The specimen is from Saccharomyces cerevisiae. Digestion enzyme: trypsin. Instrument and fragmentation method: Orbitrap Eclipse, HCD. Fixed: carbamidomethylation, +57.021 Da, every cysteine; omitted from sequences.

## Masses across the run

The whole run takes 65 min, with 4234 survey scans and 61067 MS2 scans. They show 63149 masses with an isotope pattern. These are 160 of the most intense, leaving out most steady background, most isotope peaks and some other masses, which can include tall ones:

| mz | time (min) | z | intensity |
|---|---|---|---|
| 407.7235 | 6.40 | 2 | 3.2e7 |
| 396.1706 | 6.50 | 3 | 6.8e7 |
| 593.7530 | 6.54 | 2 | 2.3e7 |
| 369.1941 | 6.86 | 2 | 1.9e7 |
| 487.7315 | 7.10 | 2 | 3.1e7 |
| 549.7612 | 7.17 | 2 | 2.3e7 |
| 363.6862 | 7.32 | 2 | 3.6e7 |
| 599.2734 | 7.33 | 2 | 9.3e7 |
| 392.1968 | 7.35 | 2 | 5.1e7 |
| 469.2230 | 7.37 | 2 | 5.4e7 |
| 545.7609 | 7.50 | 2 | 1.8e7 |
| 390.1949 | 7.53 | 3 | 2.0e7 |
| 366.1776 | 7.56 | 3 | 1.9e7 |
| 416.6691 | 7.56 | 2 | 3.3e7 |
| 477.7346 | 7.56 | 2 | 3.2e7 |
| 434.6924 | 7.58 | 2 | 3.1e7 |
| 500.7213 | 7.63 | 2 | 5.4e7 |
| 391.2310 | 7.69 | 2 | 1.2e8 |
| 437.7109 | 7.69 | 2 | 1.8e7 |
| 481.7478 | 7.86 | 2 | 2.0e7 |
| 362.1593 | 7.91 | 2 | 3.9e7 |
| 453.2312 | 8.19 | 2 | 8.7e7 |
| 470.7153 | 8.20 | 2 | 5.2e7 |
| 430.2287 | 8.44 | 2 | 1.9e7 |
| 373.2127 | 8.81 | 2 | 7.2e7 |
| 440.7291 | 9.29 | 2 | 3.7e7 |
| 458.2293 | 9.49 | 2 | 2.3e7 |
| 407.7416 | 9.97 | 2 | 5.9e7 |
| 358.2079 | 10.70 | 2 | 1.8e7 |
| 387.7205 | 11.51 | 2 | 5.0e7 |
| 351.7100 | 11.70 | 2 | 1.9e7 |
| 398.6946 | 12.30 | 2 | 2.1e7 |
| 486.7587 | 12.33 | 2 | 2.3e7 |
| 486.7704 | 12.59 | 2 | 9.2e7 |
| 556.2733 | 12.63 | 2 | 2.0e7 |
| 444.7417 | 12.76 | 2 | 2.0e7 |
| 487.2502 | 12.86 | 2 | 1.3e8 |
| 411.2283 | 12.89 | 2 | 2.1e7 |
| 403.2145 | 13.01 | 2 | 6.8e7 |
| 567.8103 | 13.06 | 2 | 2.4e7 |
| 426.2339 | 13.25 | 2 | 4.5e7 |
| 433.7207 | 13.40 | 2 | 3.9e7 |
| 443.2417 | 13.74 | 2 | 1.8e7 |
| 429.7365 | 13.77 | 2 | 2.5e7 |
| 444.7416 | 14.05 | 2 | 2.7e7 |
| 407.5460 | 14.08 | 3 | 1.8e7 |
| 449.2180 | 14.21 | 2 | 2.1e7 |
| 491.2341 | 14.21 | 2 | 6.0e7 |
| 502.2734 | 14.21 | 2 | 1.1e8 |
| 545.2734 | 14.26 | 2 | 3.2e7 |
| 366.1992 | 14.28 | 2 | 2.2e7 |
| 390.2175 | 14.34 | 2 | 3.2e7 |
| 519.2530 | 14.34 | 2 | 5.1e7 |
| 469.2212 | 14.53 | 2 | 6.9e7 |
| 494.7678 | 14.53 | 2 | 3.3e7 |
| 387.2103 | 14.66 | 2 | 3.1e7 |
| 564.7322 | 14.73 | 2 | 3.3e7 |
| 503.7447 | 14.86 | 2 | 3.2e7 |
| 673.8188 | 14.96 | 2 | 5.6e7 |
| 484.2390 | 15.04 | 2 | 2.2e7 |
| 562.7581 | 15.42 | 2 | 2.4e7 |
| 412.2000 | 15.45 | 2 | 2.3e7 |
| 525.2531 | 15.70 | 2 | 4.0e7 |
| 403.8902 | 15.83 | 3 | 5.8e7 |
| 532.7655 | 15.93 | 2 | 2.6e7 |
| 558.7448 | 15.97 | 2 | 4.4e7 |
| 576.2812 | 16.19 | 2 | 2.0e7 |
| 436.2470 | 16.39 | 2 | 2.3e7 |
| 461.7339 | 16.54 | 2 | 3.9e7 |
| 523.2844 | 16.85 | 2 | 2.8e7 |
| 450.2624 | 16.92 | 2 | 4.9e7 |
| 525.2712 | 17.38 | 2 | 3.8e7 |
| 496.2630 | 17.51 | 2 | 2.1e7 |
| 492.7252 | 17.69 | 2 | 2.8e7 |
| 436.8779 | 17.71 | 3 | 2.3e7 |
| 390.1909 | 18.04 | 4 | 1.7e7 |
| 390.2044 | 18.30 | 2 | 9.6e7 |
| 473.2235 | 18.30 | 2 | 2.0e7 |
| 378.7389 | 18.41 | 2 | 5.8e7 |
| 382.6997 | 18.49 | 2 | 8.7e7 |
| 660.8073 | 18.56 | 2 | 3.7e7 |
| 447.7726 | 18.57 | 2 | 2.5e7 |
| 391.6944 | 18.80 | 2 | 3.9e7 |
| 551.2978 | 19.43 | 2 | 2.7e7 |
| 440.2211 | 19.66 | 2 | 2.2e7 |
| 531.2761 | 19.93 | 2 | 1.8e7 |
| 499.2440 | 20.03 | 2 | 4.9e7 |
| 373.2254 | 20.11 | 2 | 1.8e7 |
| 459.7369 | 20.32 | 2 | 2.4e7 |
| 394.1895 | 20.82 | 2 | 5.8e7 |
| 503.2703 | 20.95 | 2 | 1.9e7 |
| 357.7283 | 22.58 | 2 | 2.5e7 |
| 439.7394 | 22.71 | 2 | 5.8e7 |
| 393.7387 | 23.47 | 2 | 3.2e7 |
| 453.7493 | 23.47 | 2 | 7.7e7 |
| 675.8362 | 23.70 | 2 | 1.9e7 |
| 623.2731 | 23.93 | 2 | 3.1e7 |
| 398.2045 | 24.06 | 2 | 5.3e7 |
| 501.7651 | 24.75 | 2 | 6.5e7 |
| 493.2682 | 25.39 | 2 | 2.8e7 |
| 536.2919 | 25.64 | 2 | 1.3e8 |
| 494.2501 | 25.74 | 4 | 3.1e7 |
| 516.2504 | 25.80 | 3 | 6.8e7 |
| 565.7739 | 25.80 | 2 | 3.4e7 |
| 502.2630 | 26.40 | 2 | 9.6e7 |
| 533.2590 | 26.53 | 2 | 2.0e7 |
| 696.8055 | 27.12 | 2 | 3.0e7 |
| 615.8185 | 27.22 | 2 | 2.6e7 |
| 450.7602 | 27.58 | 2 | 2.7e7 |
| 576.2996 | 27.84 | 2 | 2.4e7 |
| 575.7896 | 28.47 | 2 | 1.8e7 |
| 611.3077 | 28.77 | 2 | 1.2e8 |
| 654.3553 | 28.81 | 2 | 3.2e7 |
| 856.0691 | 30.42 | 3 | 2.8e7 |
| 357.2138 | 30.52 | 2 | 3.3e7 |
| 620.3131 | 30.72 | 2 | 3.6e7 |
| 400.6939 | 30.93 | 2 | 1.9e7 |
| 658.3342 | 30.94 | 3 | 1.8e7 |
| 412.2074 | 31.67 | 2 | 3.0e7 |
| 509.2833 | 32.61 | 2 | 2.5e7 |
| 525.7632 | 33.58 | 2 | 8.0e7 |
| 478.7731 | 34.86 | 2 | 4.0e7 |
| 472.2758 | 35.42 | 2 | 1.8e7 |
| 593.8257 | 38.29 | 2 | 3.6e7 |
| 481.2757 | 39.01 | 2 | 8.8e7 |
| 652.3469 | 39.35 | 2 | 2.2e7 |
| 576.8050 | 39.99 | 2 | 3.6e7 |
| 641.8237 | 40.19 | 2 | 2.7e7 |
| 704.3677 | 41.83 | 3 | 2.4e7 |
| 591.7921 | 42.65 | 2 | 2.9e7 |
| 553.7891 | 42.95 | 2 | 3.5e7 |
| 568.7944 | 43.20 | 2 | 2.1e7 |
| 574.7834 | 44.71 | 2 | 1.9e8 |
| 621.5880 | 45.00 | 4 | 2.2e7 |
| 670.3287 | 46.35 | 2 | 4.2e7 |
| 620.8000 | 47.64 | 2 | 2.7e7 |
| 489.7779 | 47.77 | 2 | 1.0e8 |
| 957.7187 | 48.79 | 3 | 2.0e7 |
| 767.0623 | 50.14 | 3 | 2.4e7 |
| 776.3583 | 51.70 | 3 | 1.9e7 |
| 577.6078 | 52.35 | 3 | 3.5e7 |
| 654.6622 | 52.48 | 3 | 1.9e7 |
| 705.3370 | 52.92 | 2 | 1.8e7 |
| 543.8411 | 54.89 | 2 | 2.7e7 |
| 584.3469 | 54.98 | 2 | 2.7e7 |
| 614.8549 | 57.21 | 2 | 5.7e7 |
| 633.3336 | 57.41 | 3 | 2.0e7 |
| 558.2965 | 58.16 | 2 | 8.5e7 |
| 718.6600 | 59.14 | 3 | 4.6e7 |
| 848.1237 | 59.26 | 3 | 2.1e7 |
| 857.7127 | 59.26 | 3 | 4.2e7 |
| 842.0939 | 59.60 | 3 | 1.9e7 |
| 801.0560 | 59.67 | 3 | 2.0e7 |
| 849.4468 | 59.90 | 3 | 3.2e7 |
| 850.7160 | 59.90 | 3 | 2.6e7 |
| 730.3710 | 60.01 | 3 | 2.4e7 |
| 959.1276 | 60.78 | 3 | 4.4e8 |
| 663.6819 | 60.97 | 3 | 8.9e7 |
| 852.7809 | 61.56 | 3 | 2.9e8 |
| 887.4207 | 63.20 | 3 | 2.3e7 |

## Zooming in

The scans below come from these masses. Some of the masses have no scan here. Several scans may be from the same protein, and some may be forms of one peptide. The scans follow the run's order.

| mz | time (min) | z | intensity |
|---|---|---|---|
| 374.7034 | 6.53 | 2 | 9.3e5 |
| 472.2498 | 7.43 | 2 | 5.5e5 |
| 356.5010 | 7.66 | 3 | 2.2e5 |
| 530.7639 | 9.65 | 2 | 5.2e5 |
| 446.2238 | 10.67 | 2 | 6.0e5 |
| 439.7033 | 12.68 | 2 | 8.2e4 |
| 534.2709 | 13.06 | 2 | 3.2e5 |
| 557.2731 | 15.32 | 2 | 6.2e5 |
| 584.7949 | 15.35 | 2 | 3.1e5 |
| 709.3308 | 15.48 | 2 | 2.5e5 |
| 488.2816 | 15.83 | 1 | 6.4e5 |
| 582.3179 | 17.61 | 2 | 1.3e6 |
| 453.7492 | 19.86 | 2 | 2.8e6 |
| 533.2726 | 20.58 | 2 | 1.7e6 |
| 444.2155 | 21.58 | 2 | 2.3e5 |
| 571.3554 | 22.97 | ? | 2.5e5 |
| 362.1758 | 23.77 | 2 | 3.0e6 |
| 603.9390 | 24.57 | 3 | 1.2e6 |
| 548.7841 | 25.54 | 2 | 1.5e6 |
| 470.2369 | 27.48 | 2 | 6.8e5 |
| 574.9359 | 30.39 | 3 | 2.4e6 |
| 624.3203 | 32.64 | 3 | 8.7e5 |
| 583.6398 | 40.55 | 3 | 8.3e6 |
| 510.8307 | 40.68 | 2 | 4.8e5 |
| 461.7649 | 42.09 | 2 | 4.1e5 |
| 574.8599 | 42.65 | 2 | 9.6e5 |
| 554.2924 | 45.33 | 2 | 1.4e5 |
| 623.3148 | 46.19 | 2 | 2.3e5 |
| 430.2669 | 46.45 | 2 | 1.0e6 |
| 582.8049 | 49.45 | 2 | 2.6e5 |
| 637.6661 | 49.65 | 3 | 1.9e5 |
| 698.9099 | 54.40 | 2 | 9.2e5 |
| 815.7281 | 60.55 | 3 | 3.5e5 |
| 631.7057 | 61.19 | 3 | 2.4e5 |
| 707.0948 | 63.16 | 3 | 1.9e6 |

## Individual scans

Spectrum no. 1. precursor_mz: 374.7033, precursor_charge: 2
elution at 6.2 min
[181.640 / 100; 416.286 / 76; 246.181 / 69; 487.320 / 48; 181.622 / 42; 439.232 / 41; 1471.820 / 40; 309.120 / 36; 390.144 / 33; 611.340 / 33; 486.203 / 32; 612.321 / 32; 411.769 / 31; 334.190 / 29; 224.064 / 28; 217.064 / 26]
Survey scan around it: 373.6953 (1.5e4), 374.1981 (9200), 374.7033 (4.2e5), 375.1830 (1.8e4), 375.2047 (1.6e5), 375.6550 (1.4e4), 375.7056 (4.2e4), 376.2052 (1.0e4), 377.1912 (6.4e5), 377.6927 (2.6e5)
Best hit: M[Oxidation]NAGIVK (99%)
Fragment matches: 416.286 [y4] | 246.181 [y2] | 487.320 [y5] | 439.232 [b5-CH4SO] | 390.144 [b4] | 486.203 [b5-NH3]

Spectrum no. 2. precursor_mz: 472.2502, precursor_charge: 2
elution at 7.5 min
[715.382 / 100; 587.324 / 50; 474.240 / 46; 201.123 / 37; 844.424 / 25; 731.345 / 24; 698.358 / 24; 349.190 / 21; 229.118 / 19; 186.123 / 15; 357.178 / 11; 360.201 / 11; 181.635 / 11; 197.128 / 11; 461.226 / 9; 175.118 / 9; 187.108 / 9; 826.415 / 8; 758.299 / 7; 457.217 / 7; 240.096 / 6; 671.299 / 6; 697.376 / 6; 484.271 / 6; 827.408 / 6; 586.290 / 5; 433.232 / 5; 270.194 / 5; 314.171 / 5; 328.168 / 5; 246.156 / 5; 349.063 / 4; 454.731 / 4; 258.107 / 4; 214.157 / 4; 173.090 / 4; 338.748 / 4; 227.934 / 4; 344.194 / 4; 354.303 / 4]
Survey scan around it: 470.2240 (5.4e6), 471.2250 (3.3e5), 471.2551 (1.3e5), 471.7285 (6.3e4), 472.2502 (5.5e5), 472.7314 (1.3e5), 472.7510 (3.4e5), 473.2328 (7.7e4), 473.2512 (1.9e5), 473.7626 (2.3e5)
Best hit: VEQINNAR (99%)
Fragment matches: 715.382 [y6] | 587.324 [y5] | 474.240 [y4] | 201.123 [a2] | 844.424 [y7] | 229.118 [b2] | 357.178 [b3] | 360.201 [y3] | 175.118 [y1] | 826.415 [y7-H2O] | 457.217 [y4-NH3] | 240.096 [internal EQ-H2O] | 246.156 [y2] | 258.107 [internal EQ]

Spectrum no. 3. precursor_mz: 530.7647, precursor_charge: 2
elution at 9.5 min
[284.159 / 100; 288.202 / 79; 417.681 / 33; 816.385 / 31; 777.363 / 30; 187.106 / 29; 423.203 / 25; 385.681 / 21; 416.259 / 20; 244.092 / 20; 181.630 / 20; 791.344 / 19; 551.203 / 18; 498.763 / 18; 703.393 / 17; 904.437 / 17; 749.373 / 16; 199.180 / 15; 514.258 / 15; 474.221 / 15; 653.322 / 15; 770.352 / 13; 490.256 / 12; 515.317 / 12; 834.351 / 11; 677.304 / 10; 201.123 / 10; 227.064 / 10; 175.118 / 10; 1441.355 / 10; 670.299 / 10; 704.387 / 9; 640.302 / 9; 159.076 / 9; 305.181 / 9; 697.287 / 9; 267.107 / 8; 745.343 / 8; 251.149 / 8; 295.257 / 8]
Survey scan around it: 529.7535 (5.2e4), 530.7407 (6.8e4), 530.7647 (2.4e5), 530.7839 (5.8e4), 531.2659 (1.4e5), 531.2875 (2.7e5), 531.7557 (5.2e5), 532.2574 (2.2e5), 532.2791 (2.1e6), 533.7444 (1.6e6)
Best hit: ILHEM[Oxidation]HPPA (99%)
Fragment matches: 284.159 [y3] | 417.681 [y7 2+] | 777.363 [b6] | 187.106 [y2] | 385.681 [y7-CH4SO 2+] | 551.203 [internal HEM[Oxidation]H] | 498.763 [precursor-CH4SO 2+] | 749.373 [a6] | 199.180 [a2] | 474.221 [y8 2+] | 770.352 [y7-CH4SO] | 834.351 [y7] | 640.302 [b5] | 697.287 [y6]

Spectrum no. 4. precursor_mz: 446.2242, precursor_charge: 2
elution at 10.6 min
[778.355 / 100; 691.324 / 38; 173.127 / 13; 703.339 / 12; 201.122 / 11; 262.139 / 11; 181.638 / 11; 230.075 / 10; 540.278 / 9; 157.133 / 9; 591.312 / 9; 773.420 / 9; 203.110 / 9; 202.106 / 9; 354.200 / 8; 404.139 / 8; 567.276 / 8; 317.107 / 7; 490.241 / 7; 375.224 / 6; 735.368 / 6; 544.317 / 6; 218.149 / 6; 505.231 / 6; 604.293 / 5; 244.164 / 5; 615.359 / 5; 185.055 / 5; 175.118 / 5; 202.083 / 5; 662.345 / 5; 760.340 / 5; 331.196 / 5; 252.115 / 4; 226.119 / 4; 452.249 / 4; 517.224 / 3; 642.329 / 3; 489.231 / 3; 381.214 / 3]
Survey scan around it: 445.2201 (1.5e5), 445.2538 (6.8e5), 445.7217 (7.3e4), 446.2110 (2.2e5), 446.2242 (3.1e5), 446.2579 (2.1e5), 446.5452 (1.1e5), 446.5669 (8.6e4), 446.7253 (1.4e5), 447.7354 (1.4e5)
Best hit: ISSNDLDK (99%)
Fragment matches: 778.355 [y7] | 691.324 [y6] | 173.127 [a2] | 201.122 [b2] | 262.139 [y2] | 230.075 [internal ND] | 404.139 [internal SSND] | 317.107 [internal SND] | 375.224 [y3] | 604.293 [y5] | 202.083 [internal SN] | 760.340 [y7-H2O] | 517.224 [b5] | 489.231 [a5]

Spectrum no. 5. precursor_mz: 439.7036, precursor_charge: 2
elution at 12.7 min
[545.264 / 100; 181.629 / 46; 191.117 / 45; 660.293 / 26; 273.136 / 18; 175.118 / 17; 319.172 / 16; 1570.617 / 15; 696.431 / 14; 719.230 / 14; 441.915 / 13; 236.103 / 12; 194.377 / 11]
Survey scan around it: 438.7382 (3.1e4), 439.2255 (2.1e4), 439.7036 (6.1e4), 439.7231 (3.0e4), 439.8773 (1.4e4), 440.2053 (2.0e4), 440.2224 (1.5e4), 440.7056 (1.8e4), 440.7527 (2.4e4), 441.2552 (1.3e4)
Best hit: AFDPESGR (99%)
Fragment matches: 545.264 [y5] | 191.117 [a2] | 660.293 [y6] | 273.136 [y5 2+] | 175.118 [y1] | 319.172 [y3]

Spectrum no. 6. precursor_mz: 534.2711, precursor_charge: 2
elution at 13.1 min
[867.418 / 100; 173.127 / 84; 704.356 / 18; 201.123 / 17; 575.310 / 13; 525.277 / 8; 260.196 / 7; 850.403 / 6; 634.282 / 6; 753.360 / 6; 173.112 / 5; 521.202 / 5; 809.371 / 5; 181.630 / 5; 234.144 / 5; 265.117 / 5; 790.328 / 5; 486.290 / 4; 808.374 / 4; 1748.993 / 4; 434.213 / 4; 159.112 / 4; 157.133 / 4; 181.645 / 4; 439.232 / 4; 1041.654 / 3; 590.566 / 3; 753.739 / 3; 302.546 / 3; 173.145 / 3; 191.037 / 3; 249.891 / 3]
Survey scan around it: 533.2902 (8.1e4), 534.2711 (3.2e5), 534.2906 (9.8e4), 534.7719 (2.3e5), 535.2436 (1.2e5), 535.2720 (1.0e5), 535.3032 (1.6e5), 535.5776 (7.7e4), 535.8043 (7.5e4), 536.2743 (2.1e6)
Best hit: TVYENNLSK (99%)
Fragment matches: 867.418 [y7] | 173.127 [a2] | 704.356 [y6] | 201.123 [b2] | 575.310 [y5] | 234.144 [y2] | 434.213 [y7 2+]

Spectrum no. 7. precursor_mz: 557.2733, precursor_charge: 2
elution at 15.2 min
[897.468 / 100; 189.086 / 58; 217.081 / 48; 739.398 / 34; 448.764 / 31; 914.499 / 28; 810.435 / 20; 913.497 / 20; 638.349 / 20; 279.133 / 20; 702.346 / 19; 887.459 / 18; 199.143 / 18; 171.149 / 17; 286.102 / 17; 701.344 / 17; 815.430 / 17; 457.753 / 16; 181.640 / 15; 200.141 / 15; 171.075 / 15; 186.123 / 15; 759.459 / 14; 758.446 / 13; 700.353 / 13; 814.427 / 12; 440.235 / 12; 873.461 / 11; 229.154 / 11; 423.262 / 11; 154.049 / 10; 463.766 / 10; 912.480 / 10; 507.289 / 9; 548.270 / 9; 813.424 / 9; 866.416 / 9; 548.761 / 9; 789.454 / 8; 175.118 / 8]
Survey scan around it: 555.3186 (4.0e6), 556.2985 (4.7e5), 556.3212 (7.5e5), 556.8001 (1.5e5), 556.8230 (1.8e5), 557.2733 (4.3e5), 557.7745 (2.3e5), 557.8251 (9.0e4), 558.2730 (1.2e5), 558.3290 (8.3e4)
Best hit: SESATSQYLK (99%)
Fragment matches: 897.468 [y8] | 189.086 [a2] | 217.081 [b2] | 739.398 [y6] | 810.435 [y7] | 638.349 [y5] | 286.102 [b3-H2O] | 440.235 [y8-H2O 2+] | 423.262 [y3] | 548.270 [precursor-H2O 2+] | 548.761 [precursor-NH3 2+]

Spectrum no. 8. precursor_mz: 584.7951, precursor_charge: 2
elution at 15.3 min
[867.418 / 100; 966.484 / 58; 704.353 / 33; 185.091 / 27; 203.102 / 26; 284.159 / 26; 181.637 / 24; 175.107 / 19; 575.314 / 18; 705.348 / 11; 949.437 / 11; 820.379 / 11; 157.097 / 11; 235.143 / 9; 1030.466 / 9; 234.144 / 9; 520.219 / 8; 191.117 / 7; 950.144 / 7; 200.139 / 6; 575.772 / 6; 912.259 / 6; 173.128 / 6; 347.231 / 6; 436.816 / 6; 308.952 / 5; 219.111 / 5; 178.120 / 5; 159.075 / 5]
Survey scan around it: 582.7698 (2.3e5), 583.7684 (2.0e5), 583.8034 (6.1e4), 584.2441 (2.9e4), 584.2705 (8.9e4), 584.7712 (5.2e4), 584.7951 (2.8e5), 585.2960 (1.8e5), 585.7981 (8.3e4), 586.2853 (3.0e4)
Against scan 6, this peptide measures about 101.05 Da heavier. Shared peaks include scan 6's y2, y5, y6 and y7.
Best hit: TTVYENNLSK (99%)
Fragment matches: 867.418 [y7] | 966.484 [y8] | 704.353 [y6] | 185.091 [b2-H2O] | 203.102 [b2] | 284.159 [b3-H2O] | 175.107 [a2] | 575.314 [y5] | 234.144 [y2] | 347.231 [y3]

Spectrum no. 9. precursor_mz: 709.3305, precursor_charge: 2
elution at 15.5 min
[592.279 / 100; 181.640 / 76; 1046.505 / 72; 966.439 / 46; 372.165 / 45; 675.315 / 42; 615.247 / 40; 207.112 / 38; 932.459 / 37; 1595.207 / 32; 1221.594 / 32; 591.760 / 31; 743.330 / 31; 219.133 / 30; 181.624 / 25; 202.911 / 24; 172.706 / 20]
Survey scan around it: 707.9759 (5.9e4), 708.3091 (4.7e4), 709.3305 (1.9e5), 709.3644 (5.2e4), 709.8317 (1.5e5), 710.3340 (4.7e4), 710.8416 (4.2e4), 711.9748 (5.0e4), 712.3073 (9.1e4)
Best hit: SFHNEKPETESL (99%)
Fragment matches: 592.279 [y10 2+] | 1046.505 [y9] | 372.165 [b3] | 675.315 [y6] | 615.247 [b5] | 207.112 [a2] | 932.459 [y8] | 591.760 [b10-NH3 2+] | 219.133 [y2]

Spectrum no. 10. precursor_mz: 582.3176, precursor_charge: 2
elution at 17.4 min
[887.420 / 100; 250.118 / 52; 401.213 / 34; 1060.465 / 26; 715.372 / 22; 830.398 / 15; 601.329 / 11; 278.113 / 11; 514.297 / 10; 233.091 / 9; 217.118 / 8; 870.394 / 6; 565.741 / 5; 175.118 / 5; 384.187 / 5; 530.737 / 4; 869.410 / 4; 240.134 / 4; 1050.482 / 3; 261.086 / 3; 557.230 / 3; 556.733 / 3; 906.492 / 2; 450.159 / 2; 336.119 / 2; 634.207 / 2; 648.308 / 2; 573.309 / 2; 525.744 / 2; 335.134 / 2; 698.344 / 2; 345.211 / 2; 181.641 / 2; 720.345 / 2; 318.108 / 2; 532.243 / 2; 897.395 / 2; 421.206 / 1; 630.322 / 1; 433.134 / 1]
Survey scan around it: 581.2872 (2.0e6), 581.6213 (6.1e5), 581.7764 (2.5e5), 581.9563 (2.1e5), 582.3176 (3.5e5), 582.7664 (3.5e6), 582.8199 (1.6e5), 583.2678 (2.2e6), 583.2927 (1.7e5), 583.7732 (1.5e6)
Best hit: EKYDAIVKPT (70%)
Fragment matches: 401.213 [b7-H2O 2+] | 217.118 [y2] | 240.134 [b2-H2O] | 906.492 [y8] | 573.309 [precursor-H2O 2+] | 345.211 [y3] | 720.345 [b6] | 421.206 [b3]

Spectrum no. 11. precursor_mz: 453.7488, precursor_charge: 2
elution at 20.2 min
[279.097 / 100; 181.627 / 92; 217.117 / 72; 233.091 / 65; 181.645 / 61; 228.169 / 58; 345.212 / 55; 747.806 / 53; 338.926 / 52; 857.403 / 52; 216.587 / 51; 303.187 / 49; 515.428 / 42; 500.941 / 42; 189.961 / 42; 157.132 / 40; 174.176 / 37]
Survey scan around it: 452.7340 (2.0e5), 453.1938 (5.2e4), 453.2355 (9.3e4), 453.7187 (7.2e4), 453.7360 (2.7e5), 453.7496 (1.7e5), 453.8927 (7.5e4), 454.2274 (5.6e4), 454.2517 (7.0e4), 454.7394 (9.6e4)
Best hit: YDAIVKPT (55%)
Fragment matches: 279.097 [b2] | 217.117 [y2] | 345.212 [y3]

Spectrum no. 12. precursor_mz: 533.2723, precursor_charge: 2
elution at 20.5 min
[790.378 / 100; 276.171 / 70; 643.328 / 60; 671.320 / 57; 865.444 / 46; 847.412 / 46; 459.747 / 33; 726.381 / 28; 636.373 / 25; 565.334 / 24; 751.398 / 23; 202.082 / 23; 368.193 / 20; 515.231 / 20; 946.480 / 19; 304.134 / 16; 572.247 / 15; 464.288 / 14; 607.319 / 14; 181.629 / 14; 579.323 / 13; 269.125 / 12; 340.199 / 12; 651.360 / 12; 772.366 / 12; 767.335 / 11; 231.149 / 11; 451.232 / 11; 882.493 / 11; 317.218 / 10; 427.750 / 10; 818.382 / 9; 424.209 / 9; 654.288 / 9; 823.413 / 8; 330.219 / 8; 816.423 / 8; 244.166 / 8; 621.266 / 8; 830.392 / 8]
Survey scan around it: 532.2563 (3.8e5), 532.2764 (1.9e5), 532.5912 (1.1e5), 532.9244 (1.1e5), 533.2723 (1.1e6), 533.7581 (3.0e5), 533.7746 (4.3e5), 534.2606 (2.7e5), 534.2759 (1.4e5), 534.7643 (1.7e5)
Best hit: FKPGNVM[Oxidation]GVT (98%)
Fragment matches: 276.171 [b2] | 847.412 [b8] | 726.381 [y8-CH4SO] | 368.193 [internal PGNV] | 515.231 [internal PGNVM[Oxidation]] | 946.480 [b9] | 304.134 [internal VM[Oxidation]G] | 572.247 [internal PGNVM[Oxidation]G] | 269.125 [internal PGN] | 451.232 [y9-NH3 2+] | 424.209 [b8 2+] | 830.392 [b8-NH3]

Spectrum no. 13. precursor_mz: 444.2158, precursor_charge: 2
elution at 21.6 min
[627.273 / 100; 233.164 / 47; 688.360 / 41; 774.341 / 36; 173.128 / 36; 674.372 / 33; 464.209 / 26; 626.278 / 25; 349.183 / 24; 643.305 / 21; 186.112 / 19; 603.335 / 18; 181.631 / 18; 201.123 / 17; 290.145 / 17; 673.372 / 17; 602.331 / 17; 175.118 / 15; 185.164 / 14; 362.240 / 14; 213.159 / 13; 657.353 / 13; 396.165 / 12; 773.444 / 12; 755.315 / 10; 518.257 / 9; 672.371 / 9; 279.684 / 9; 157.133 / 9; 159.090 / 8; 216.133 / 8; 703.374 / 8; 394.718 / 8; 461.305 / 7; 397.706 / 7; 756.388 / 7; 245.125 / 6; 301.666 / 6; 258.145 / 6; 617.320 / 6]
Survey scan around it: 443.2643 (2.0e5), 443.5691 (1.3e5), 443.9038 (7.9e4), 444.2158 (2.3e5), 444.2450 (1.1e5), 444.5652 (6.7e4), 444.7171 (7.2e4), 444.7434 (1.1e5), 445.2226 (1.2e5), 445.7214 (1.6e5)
Best hit: LFYDSSR (99%)
Fragment matches: 627.273 [y5] | 233.164 [a2] | 774.341 [y6] | 464.209 [y4] | 626.278 [b5] | 349.183 [y3] | 175.118 [y1] | 245.125 [y2-NH3]

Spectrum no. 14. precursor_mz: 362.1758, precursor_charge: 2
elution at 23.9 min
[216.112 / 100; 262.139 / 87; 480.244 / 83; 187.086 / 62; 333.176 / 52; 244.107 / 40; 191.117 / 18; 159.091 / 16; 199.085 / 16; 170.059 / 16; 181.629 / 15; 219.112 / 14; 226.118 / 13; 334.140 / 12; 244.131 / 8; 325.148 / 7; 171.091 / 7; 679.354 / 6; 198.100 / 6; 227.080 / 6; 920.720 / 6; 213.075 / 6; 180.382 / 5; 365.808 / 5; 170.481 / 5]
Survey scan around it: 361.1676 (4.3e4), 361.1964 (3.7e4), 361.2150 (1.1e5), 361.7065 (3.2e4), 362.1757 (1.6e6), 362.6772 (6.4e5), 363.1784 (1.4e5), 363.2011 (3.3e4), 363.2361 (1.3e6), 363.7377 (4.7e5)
Best hit: no confident match

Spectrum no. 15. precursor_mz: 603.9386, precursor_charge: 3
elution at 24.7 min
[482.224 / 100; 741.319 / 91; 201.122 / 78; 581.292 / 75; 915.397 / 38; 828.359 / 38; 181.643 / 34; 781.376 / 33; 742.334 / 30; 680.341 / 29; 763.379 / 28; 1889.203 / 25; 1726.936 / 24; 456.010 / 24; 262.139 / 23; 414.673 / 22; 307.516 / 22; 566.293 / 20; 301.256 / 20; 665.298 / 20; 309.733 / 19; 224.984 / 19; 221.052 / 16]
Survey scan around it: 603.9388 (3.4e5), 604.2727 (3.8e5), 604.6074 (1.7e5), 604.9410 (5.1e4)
Best hit: DLSHINTNSSCVGYDK (99%)
Fragment matches: 482.224 [y4] | 741.319 [y6] | 201.122 [a2] | 581.292 [y5] | 915.397 [y8] | 828.359 [y7] | 781.376 [b7] | 680.341 [b6] | 763.379 [b7-H2O] | 262.139 [y2] | 414.673 [y7 2+] | 566.293 [b5]

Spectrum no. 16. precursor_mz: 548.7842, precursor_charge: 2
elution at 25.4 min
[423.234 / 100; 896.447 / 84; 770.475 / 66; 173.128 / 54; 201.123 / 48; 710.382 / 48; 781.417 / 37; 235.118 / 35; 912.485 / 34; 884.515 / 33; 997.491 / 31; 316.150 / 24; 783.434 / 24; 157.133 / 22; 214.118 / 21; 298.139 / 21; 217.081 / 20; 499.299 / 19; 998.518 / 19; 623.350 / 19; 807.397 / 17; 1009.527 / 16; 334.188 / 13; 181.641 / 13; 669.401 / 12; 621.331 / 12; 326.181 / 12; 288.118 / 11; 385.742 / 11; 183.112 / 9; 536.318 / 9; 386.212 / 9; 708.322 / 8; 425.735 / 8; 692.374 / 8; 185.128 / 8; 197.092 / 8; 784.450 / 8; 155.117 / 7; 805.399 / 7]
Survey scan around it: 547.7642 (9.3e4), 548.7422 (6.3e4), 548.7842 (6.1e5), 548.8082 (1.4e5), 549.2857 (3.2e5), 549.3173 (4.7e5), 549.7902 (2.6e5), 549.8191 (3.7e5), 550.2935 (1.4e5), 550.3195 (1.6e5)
Best hit: VTDASSLPHVA (99%)
Fragment matches: 423.234 [y4] | 896.447 [y9] | 173.128 [a2] | 201.123 [b2] | 710.382 [y7] | 781.417 [y8] | 235.118 [internal PH] | 997.491 [y10] | 316.150 [b3] | 298.139 [b3-H2O] | 217.081 [internal TD] | 623.350 [y6] | 334.188 [internal PHV] | 326.181 [y3] | 288.118 [internal TDA] | 183.112 [b2-H2O] | 536.318 [y5] | 692.374 [y7-H2O]

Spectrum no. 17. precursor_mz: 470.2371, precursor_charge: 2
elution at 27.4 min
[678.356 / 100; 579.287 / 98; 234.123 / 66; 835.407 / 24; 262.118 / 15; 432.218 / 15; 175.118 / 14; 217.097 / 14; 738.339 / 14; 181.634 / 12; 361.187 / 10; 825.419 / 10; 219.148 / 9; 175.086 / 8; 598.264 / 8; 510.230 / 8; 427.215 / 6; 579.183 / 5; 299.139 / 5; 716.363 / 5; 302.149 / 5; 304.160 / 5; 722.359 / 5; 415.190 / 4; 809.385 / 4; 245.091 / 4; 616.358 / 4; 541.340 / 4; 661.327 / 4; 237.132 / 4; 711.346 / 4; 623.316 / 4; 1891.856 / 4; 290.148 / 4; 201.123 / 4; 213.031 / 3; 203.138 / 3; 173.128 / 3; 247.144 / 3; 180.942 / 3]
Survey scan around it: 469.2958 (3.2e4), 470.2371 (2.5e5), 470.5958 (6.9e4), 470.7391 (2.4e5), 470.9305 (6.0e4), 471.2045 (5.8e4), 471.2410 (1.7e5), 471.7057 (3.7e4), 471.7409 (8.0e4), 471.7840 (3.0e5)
Best hit: NFVFQER (99%)
Fragment matches: 678.356 [y5] | 579.287 [y4] | 234.123 [a2] | 262.118 [b2] | 432.218 [y3] | 175.118 [y1] | 361.187 [b3] | 825.419 [y6] | 219.148 [internal FV-CO] | 304.160 [y2] | 415.190 [y3-NH3] | 245.091 [b2-NH3] | 661.327 [y5-NH3] | 290.148 [y4 2+] | 247.144 [internal FV]

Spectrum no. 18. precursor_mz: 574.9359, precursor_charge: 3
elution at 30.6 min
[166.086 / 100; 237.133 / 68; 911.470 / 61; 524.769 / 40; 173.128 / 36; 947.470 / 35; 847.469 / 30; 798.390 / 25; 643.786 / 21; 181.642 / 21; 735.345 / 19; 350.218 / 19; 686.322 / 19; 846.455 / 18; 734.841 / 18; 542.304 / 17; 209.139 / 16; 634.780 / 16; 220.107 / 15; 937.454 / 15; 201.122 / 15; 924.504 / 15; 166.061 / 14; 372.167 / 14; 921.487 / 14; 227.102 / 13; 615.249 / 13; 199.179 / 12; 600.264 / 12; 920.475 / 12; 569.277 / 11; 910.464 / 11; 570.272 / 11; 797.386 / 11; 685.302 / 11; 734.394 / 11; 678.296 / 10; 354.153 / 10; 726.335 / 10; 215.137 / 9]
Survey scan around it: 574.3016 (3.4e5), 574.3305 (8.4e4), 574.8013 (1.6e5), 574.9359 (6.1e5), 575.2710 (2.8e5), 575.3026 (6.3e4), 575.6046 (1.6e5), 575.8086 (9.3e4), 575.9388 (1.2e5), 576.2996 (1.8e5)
Best hit: SFHNEKPETESLSAF (85%)
Fragment matches: 166.086 [y1] | 643.786 [b11 2+] | 735.345 [b13-H2O 2+ isotope] | 734.841 [b13-H2O 2+] | 634.780 [b11-H2O 2+] | 372.167 [b3] | 615.249 [b5] | 600.264 [b10 2+] | 354.153 [b3-H2O]

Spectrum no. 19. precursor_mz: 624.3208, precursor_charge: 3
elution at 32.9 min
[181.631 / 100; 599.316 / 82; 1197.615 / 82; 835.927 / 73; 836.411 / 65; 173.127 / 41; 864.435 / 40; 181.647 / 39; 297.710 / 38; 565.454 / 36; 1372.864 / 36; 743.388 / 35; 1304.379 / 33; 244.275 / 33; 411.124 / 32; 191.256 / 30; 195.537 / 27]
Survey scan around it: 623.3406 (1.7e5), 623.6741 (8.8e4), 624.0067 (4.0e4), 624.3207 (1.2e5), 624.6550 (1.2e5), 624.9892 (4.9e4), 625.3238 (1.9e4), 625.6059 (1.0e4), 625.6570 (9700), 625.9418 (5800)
Best hit: VTDASSLPHVAELSSTTR (60%)
Fragment matches: 599.316 [y11 2+] | 1197.615 [y11] | 835.927 [y16 2+] | 173.127 [a2] | 864.435 [y8]

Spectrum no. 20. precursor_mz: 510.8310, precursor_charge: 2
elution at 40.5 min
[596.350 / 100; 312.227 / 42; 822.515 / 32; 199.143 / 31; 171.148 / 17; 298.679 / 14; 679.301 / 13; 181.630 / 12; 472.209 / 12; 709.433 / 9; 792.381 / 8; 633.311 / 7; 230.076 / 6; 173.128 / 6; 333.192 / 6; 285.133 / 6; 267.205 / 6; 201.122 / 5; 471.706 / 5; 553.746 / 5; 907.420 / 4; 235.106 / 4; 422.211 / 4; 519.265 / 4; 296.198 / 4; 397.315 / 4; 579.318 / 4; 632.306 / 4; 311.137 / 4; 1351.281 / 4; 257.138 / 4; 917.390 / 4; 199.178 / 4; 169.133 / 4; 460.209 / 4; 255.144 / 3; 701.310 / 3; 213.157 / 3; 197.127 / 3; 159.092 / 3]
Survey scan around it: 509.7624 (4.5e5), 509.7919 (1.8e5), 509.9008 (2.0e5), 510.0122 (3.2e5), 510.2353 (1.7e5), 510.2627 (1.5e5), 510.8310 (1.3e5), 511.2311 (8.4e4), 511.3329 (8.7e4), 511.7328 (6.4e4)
Best hit: VVLIPAGVPR (70%)
Fragment matches: 596.350 [y6] | 312.227 [b3] | 822.515 [y8] | 199.143 [b2] | 171.148 [a2] | 298.679 [y6 2+] | 709.433 [y7] | 579.318 [y6-NH3] | 169.133 [internal VP-CO] | 255.144 [y2-NH3] | 213.157 [internal VL] | 197.127 [internal VP]

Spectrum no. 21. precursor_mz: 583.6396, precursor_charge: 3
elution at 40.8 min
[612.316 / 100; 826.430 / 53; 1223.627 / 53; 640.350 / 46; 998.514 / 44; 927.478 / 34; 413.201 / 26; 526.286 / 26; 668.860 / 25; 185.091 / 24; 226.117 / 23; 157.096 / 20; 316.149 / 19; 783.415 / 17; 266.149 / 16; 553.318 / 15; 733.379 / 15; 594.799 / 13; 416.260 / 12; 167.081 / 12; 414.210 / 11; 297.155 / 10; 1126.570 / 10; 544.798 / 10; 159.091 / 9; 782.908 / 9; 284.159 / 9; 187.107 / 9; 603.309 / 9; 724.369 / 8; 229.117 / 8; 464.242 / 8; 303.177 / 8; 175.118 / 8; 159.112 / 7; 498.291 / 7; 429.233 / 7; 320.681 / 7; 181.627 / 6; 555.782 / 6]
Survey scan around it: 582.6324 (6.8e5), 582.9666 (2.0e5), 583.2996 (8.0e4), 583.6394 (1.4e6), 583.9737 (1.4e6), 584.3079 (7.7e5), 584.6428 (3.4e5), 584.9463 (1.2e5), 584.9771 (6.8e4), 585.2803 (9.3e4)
Best hit: PSVELPQATWSHLQR (99%)
Fragment matches: 612.316 [y10 2+] | 826.430 [y6] | 1223.627 [y10] | 640.350 [y5] | 998.514 [y8] | 927.478 [y7] | 413.201 [b4] | 526.286 [b5] | 668.860 [y11 2+] | 185.091 [b2] | 226.117 [internal PQ] | 157.096 [a2] | 316.149 [internal SVE] | 783.415 [y13 2+ isotope] | 266.149 [b3-H2O] | 553.318 [y4] | 733.379 [y12 2+] | 416.260 [y3] | 167.081 [b2-H2O] | 297.155 [internal PQA] | 1126.570 [y9] | 159.091 [imm. W] | 782.908 [y13 2+] | 284.159 [b3] | 187.107 [internal SV] | 603.309 [y10-H2O 2+] | 724.369 [y12-H2O 2+] | 229.117 [internal VE] | 464.242 [y7 2+] | 303.177 [y2] | 175.118 [y1] | 159.112 [internal SV-CO] | 498.291 [a5] | 429.233 [internal SVEL] | 320.681 [y5 2+]

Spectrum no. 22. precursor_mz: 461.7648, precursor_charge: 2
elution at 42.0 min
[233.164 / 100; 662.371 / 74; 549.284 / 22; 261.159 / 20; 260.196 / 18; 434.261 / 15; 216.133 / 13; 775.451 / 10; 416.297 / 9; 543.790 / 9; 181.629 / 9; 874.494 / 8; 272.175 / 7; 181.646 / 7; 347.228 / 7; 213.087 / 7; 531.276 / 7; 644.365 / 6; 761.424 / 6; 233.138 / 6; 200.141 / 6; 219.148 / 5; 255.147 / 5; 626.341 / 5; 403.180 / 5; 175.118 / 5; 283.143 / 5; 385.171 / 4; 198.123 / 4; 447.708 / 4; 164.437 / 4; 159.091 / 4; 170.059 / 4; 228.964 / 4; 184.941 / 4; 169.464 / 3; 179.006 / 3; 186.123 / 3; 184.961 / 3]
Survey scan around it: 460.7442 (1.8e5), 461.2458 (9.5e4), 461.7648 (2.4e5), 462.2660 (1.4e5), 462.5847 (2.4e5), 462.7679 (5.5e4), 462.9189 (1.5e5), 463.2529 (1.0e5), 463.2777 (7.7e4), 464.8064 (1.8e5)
Best hit: FILDSSKL (99%)
Fragment matches: 233.164 [a2] | 662.371 [y6] | 549.284 [y5] | 261.159 [b2] | 260.196 [y2] | 434.261 [y4] | 216.133 [internal SK] | 775.451 [y7] | 347.228 [y3] | 531.276 [y5-H2O] | 644.365 [y6-H2O] | 403.180 [internal LDSS] | 198.123 [internal SK-H2O]

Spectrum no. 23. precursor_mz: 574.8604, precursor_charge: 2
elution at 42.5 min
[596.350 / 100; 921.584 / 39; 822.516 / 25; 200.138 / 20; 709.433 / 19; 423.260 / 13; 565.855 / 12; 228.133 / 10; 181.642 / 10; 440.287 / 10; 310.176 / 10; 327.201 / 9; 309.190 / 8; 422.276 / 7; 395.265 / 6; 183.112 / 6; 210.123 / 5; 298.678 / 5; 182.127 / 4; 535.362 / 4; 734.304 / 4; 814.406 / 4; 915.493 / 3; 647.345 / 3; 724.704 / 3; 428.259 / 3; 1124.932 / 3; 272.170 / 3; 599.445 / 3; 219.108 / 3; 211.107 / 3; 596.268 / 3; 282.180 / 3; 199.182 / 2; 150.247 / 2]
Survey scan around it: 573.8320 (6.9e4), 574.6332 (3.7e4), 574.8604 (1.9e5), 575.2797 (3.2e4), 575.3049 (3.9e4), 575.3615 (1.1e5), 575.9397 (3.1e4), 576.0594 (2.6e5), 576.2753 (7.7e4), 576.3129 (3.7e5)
Best hit: QVVLIPAGVPR (99%)
Fragment matches: 596.350 [y6] | 921.584 [y9] | 822.516 [y8] | 200.138 [a2] | 709.433 [y7] | 423.260 [b4-NH3] | 565.855 [precursor-H2O 2+] | 228.133 [b2] | 440.287 [b4] | 310.176 [b3-NH3] | 327.201 [b3] | 309.190 [b3-H2O] | 422.276 [b4-H2O] | 395.265 [internal LIPA] | 210.123 [b2-H2O] | 298.678 [y6 2+] | 535.362 [b5-H2O] | 428.259 [y4] | 272.170 [y2] | 211.107 [b2-NH3] | 282.180 [internal IPA]

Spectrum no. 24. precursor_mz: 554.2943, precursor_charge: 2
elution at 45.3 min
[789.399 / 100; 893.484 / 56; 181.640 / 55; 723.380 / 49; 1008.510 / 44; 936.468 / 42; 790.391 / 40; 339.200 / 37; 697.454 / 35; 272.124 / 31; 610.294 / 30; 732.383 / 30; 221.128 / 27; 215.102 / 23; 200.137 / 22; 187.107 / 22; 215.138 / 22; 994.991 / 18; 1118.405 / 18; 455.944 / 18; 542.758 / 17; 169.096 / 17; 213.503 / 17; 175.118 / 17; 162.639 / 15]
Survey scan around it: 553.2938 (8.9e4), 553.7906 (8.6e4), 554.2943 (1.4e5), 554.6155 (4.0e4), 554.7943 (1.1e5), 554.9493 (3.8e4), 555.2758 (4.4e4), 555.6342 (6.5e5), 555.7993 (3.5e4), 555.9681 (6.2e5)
Best hit: VDGLLYNWK (99%)
Fragment matches: 893.484 [y7] | 723.380 [y5] | 1008.510 [y8] | 272.124 [b3] | 610.294 [y4] | 215.102 [b2] | 187.107 [a2]

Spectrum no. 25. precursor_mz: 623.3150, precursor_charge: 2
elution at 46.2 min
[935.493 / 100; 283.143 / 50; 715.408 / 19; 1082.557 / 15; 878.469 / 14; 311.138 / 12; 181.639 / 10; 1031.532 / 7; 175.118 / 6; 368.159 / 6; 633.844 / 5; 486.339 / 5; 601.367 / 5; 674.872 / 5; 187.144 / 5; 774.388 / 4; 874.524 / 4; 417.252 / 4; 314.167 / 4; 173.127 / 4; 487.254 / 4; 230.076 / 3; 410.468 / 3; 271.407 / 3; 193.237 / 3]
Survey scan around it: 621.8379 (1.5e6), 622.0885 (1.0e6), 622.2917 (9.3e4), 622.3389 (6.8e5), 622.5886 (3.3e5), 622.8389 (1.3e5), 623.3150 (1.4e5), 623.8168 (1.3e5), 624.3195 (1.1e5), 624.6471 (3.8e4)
Best hit: YFGYNDLVVR (99%)
Fragment matches: 935.493 [y8] | 283.143 [a2] | 715.408 [y6] | 1082.557 [y9] | 878.469 [y7] | 311.138 [b2] | 175.118 [y1] | 368.159 [b3] | 486.339 [y4] | 601.367 [y5] | 230.076 [internal ND]

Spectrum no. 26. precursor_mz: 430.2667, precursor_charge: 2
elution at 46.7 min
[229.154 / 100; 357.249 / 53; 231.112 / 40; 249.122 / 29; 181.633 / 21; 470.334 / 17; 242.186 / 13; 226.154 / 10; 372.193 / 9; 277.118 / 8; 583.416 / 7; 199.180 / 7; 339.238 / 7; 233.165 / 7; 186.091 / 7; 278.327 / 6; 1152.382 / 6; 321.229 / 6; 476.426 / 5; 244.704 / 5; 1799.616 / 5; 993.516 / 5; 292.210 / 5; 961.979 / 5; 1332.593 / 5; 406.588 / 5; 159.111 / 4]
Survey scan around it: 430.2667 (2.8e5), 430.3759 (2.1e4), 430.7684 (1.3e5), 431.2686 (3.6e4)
Best hit: EFLIKPL (98%)
Fragment matches: 229.154 [y2] | 357.249 [y3] | 249.122 [a2] | 470.334 [y4] | 242.186 [internal IK] | 226.154 [internal KP] | 372.193 [b3-H2O] | 277.118 [b2] | 583.416 [y5] | 339.238 [y3-H2O] | 292.210 [y5 2+]

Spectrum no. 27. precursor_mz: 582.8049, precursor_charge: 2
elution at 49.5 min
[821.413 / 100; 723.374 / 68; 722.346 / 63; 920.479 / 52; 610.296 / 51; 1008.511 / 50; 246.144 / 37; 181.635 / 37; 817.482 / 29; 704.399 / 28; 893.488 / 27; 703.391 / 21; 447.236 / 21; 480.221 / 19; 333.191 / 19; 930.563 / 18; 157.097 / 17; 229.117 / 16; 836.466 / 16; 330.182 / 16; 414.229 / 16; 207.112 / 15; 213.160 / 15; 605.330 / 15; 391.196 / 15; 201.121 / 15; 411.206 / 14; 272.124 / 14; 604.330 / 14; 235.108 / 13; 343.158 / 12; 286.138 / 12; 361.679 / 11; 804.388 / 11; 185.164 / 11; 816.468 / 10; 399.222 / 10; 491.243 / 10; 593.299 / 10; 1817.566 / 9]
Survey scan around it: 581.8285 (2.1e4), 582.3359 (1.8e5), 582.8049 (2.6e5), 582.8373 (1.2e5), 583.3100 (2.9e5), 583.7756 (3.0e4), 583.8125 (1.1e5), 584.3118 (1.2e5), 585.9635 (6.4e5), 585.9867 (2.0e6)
Relative to scan 24, the neutral mass is about 57.02 Da heavier. Recurring here: scan 24's y4, y5, y7 and y8. Shifted by that mass: scan 24's b2 to 272.124 (b3 here).
Best hit: GVDGLLYNWK (99%)
Fragment matches: 723.374 [y5] | 610.296 [y4] | 1008.511 [y8] | 893.488 [y7] | 447.236 [y3] | 333.191 [y2] | 157.097 [b2] | 836.466 [y6] | 391.196 [internal LYN] | 272.124 [b3] | 286.138 [internal DGL] | 399.222 [internal DGLL]

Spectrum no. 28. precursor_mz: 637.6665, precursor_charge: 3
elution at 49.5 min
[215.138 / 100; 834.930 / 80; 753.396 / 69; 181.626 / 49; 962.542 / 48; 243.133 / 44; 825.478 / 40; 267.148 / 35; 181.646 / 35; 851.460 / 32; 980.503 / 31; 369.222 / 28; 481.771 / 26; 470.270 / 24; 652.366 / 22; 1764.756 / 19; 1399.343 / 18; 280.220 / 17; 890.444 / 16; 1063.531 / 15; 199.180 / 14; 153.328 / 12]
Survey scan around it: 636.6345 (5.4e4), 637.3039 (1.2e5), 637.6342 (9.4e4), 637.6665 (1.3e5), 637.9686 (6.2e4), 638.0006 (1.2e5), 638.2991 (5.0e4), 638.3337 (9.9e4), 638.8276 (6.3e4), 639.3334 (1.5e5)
Best hit: LEYSDLEVHELITPPR (90%)
Fragment matches: 215.138 [a2] | 834.930 [y14 2+] | 753.396 [y13 2+] | 962.542 [y8] | 243.133 [b2] | 825.478 [y7] | 369.222 [y3] | 481.771 [y8 2+] | 470.270 [y4] | 652.366 [y11 2+] | 890.444 [y15-H2O 2+]

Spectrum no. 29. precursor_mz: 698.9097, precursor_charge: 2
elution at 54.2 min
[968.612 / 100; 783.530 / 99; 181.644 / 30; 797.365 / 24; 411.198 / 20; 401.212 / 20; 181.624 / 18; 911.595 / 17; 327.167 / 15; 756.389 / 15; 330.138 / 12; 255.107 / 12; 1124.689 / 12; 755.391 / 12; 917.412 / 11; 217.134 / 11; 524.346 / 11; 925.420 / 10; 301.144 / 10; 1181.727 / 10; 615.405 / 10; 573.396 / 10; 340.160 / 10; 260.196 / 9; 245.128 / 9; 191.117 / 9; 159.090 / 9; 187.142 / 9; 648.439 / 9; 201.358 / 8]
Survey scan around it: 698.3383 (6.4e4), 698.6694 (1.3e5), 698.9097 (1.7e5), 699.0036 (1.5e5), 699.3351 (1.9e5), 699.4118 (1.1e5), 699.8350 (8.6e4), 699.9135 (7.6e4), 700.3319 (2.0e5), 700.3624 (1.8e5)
Best hit: GASGGVGQPLSLLLK (99%)
Fragment matches: 968.612 [y9] | 783.530 [y7] | 411.198 [b6-H2O] | 911.595 [y8] | 330.138 [b5] | 255.107 [b4-H2O] | 1124.689 [y11] | 524.346 [internal PLSLL] | 1181.727 [y12] | 573.396 [y5] | 260.196 [y2]

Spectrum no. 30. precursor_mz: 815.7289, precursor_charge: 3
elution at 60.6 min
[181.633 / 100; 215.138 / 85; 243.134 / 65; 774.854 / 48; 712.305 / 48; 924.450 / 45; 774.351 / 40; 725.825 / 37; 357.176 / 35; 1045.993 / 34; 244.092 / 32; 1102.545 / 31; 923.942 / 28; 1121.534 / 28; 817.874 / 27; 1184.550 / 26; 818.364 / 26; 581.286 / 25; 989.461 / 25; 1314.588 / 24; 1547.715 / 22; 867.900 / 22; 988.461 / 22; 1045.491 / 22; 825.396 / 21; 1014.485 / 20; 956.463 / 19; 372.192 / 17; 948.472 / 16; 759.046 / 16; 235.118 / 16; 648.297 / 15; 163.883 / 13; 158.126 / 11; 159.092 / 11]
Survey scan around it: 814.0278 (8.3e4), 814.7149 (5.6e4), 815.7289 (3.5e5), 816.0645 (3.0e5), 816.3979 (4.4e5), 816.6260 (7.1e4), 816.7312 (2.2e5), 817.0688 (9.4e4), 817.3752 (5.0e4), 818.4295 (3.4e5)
Best hit: ELLNEIVSPHEMEVIFENM[Oxidation]R (99%)
Fragment matches: 215.138 [a2] | 243.134 [b2] | 774.854 [y12 2+ isotope] | 712.305 [y5] | 924.450 [y7] | 774.351 [y12 2+] | 725.825 [y11 2+] | 357.176 [internal LNE] | 1045.993 [y17 2+ isotope] | 244.092 [internal NE] | 923.942 [y15 2+] | 817.874 [y13 2+] | 1184.550 [y9] | 581.286 [b5-H2O] | 1547.715 [y12] | 988.461 [y16 2+] | 1045.491 [y17 2+] | 825.396 [y6] | 956.463 [y16-CH4SO 2+] | 235.118 [internal PH] | 648.297 [y10-H2O 2+]

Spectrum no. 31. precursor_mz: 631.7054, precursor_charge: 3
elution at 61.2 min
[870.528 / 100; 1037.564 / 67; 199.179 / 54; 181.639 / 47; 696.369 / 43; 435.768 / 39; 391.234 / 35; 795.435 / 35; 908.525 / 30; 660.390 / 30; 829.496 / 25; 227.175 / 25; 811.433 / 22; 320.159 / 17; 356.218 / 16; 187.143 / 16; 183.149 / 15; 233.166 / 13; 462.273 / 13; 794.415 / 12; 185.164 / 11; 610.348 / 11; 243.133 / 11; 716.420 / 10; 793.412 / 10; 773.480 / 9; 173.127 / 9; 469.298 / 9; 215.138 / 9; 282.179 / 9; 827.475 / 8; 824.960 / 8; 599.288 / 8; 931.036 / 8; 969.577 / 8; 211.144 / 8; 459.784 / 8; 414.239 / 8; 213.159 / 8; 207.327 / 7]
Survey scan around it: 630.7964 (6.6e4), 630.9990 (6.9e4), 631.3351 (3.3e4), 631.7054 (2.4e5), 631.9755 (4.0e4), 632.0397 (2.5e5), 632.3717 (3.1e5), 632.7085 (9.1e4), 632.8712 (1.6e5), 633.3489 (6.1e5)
Best hit: VISNPVNSLVPIAVETLK (90%)
Fragment matches: 870.528 [y8] | 435.768 [y8 2+] | 660.390 [y6] | 811.433 [b8] | 794.415 [b8-NH3] | 185.164 [a2] | 610.348 [b6] | 793.412 [b8-H2O] | 773.480 [y7] | 282.179 [b3-H2O] | 414.239 [b4] | 213.159 [b2]

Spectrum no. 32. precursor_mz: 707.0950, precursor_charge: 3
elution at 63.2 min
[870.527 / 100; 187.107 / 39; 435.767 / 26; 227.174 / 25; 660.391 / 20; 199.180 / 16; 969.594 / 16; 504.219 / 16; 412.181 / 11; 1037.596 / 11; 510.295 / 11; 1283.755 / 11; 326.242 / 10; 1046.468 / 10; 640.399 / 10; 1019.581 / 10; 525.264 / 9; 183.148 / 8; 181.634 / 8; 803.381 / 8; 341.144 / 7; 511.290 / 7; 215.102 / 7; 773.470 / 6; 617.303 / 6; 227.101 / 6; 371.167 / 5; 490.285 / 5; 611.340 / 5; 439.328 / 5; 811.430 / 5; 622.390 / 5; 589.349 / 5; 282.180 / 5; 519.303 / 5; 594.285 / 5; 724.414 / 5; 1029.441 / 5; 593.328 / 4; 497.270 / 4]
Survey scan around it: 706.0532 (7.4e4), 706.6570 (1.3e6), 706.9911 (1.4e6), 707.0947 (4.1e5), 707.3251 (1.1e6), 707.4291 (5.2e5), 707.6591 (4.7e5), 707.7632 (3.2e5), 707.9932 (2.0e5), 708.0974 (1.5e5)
Compared with scan 31, this peptide measures about 226.17 Da heavier. Recurring here: scan 31's y6, y7, y8 and y8 2+. Moved by the same mass: that scan's b2 to 439.328 (b4 here), b4 to 640.399 (b6 here), b8 to 1037.596 (b10 here).
Best hit: ILVISNPVNSLVPIAVETLK (99%)
Fragment matches: 870.527 [y8] | 435.767 [y8 2+] | 227.174 [b2] | 660.391 [y6] | 199.180 [a2] | 969.594 [y9] | 1037.596 [b10] | 1283.755 [y12] | 326.242 [b3] | 640.399 [b6] | 1019.581 [b10-H2O] | 511.290 [internal PVNSL] | 773.470 [y7] | 490.285 [y4] | 611.340 [internal PIAVET] | 439.328 [b4] | 622.390 [b6-H2O] | 589.349 [y5] | 282.180 [internal PIA]

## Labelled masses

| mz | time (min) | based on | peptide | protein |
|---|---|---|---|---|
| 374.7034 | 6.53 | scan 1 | M[Oxidation]NAGIVK | MDH3 |
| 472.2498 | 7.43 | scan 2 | VEQINNAR | YOS9 |
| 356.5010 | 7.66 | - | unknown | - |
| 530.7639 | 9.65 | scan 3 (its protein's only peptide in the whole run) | ILHEM[Oxidation]HPPA | EOS1 (rests on one peptide) |
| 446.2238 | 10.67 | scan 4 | ISSNDLDK | NUP49 |
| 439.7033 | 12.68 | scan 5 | AFDPESGR | ARC15 |
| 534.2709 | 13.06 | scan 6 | TVYENNLSK | PET10 |
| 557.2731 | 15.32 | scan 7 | SESATSQYLK | NUP49 |
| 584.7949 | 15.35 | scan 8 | TTVYENNLSK | PET10 |
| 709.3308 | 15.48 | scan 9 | SFHNEKPETESL | MDH3 |
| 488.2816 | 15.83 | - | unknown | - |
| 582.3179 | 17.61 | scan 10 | EKYDAIVKPT (uncertain) | PET10, if the peptide is right |
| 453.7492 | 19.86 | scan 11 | YDAIVKPT (uncertain) | PET10, if the peptide is right |
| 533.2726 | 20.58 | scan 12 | FKPGNVM[Oxidation]GVT | MDH3 |
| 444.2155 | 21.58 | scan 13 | LFYDSSR | FAB1 |
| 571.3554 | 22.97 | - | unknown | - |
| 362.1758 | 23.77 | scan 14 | unknown | - |
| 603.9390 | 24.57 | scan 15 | DLSHINTNSSCVGYDK | MDH3 |
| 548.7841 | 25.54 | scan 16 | VTDASSLPHVA | PET10 |
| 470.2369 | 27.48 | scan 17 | NFVFQER | ALG12 |
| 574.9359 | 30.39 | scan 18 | SFHNEKPETESLSAF | MDH3 |
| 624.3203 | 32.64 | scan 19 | VTDASSLPHVAELSSTTR (uncertain) | PET10, if the peptide is right |
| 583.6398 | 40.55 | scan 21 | PSVELPQATWSHLQR | PET10 |
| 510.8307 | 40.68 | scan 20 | VVLIPAGVPR (uncertain) | MDH3, if the peptide is right |
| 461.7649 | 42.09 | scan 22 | FILDSSKL | MDH3 |
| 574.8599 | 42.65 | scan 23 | QVVLIPAGVPR | MDH3 |
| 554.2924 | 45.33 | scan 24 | VDGLLYNWK | PET10 |
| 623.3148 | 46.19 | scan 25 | YFGYNDLVVR | FAB1 |
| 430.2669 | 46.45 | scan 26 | EFLIKPL | PET10 |
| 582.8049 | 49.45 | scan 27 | GVDGLLYNWK | PET10 |
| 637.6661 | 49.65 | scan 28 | LEYSDLEVHELITPPR | FAB1 |
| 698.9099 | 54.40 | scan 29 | GASGGVGQPLSLLLK | MDH3 |
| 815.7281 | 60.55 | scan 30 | ELLNEIVSPHEMEVIFENM[Oxidation]R | YOS9 |
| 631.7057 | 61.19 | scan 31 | VISNPVNSLVPIAVETLK | MDH3 |
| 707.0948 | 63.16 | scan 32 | ILVISNPVNSLVPIAVETLK | MDH3 |

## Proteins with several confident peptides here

- Scans 1, 9, 12, 15, 18, 22, 23, 29, 31 and 32: 10 peptides of Malate dehydrogenase, peroxisomal (MDH3, P32419). These scans cover residues 8-22, 44-59, 70-80, 92-98, 113-132, 137-146, 251-265 and 336-343 of its 343 residues. Scan 20 may belong here too.
- Scans 2 and 30: 2 peptides of Protein OS-9 homolog (YOS9, Q99220). These scans cover residues 448-467 and 492-499 of its 542 residues.
- Scans 4 and 7: 2 peptides of Nucleoporin NUP49/NSP49 (NUP49, Q02199). These scans cover residues 318-327 and 364-371 of its 472 residues.
- Scans 6, 8, 16, 21, 24, 26 and 27: 7 peptides of Protein PET10 (PET10, P36139). These scans cover residues 11-25, 96-105, 133-139, 159-169 and 233-242 of its 283 residues. Scans 10, 11 and 19 may belong here too.
- Scans 13, 25 and 28: 3 peptides of 1-phosphatidylinositol 3-phosphate 5-kinase FAB1 (FAB1, P34756). These scans cover residues 1342-1367 and 1498-1504 of its 2278 residues.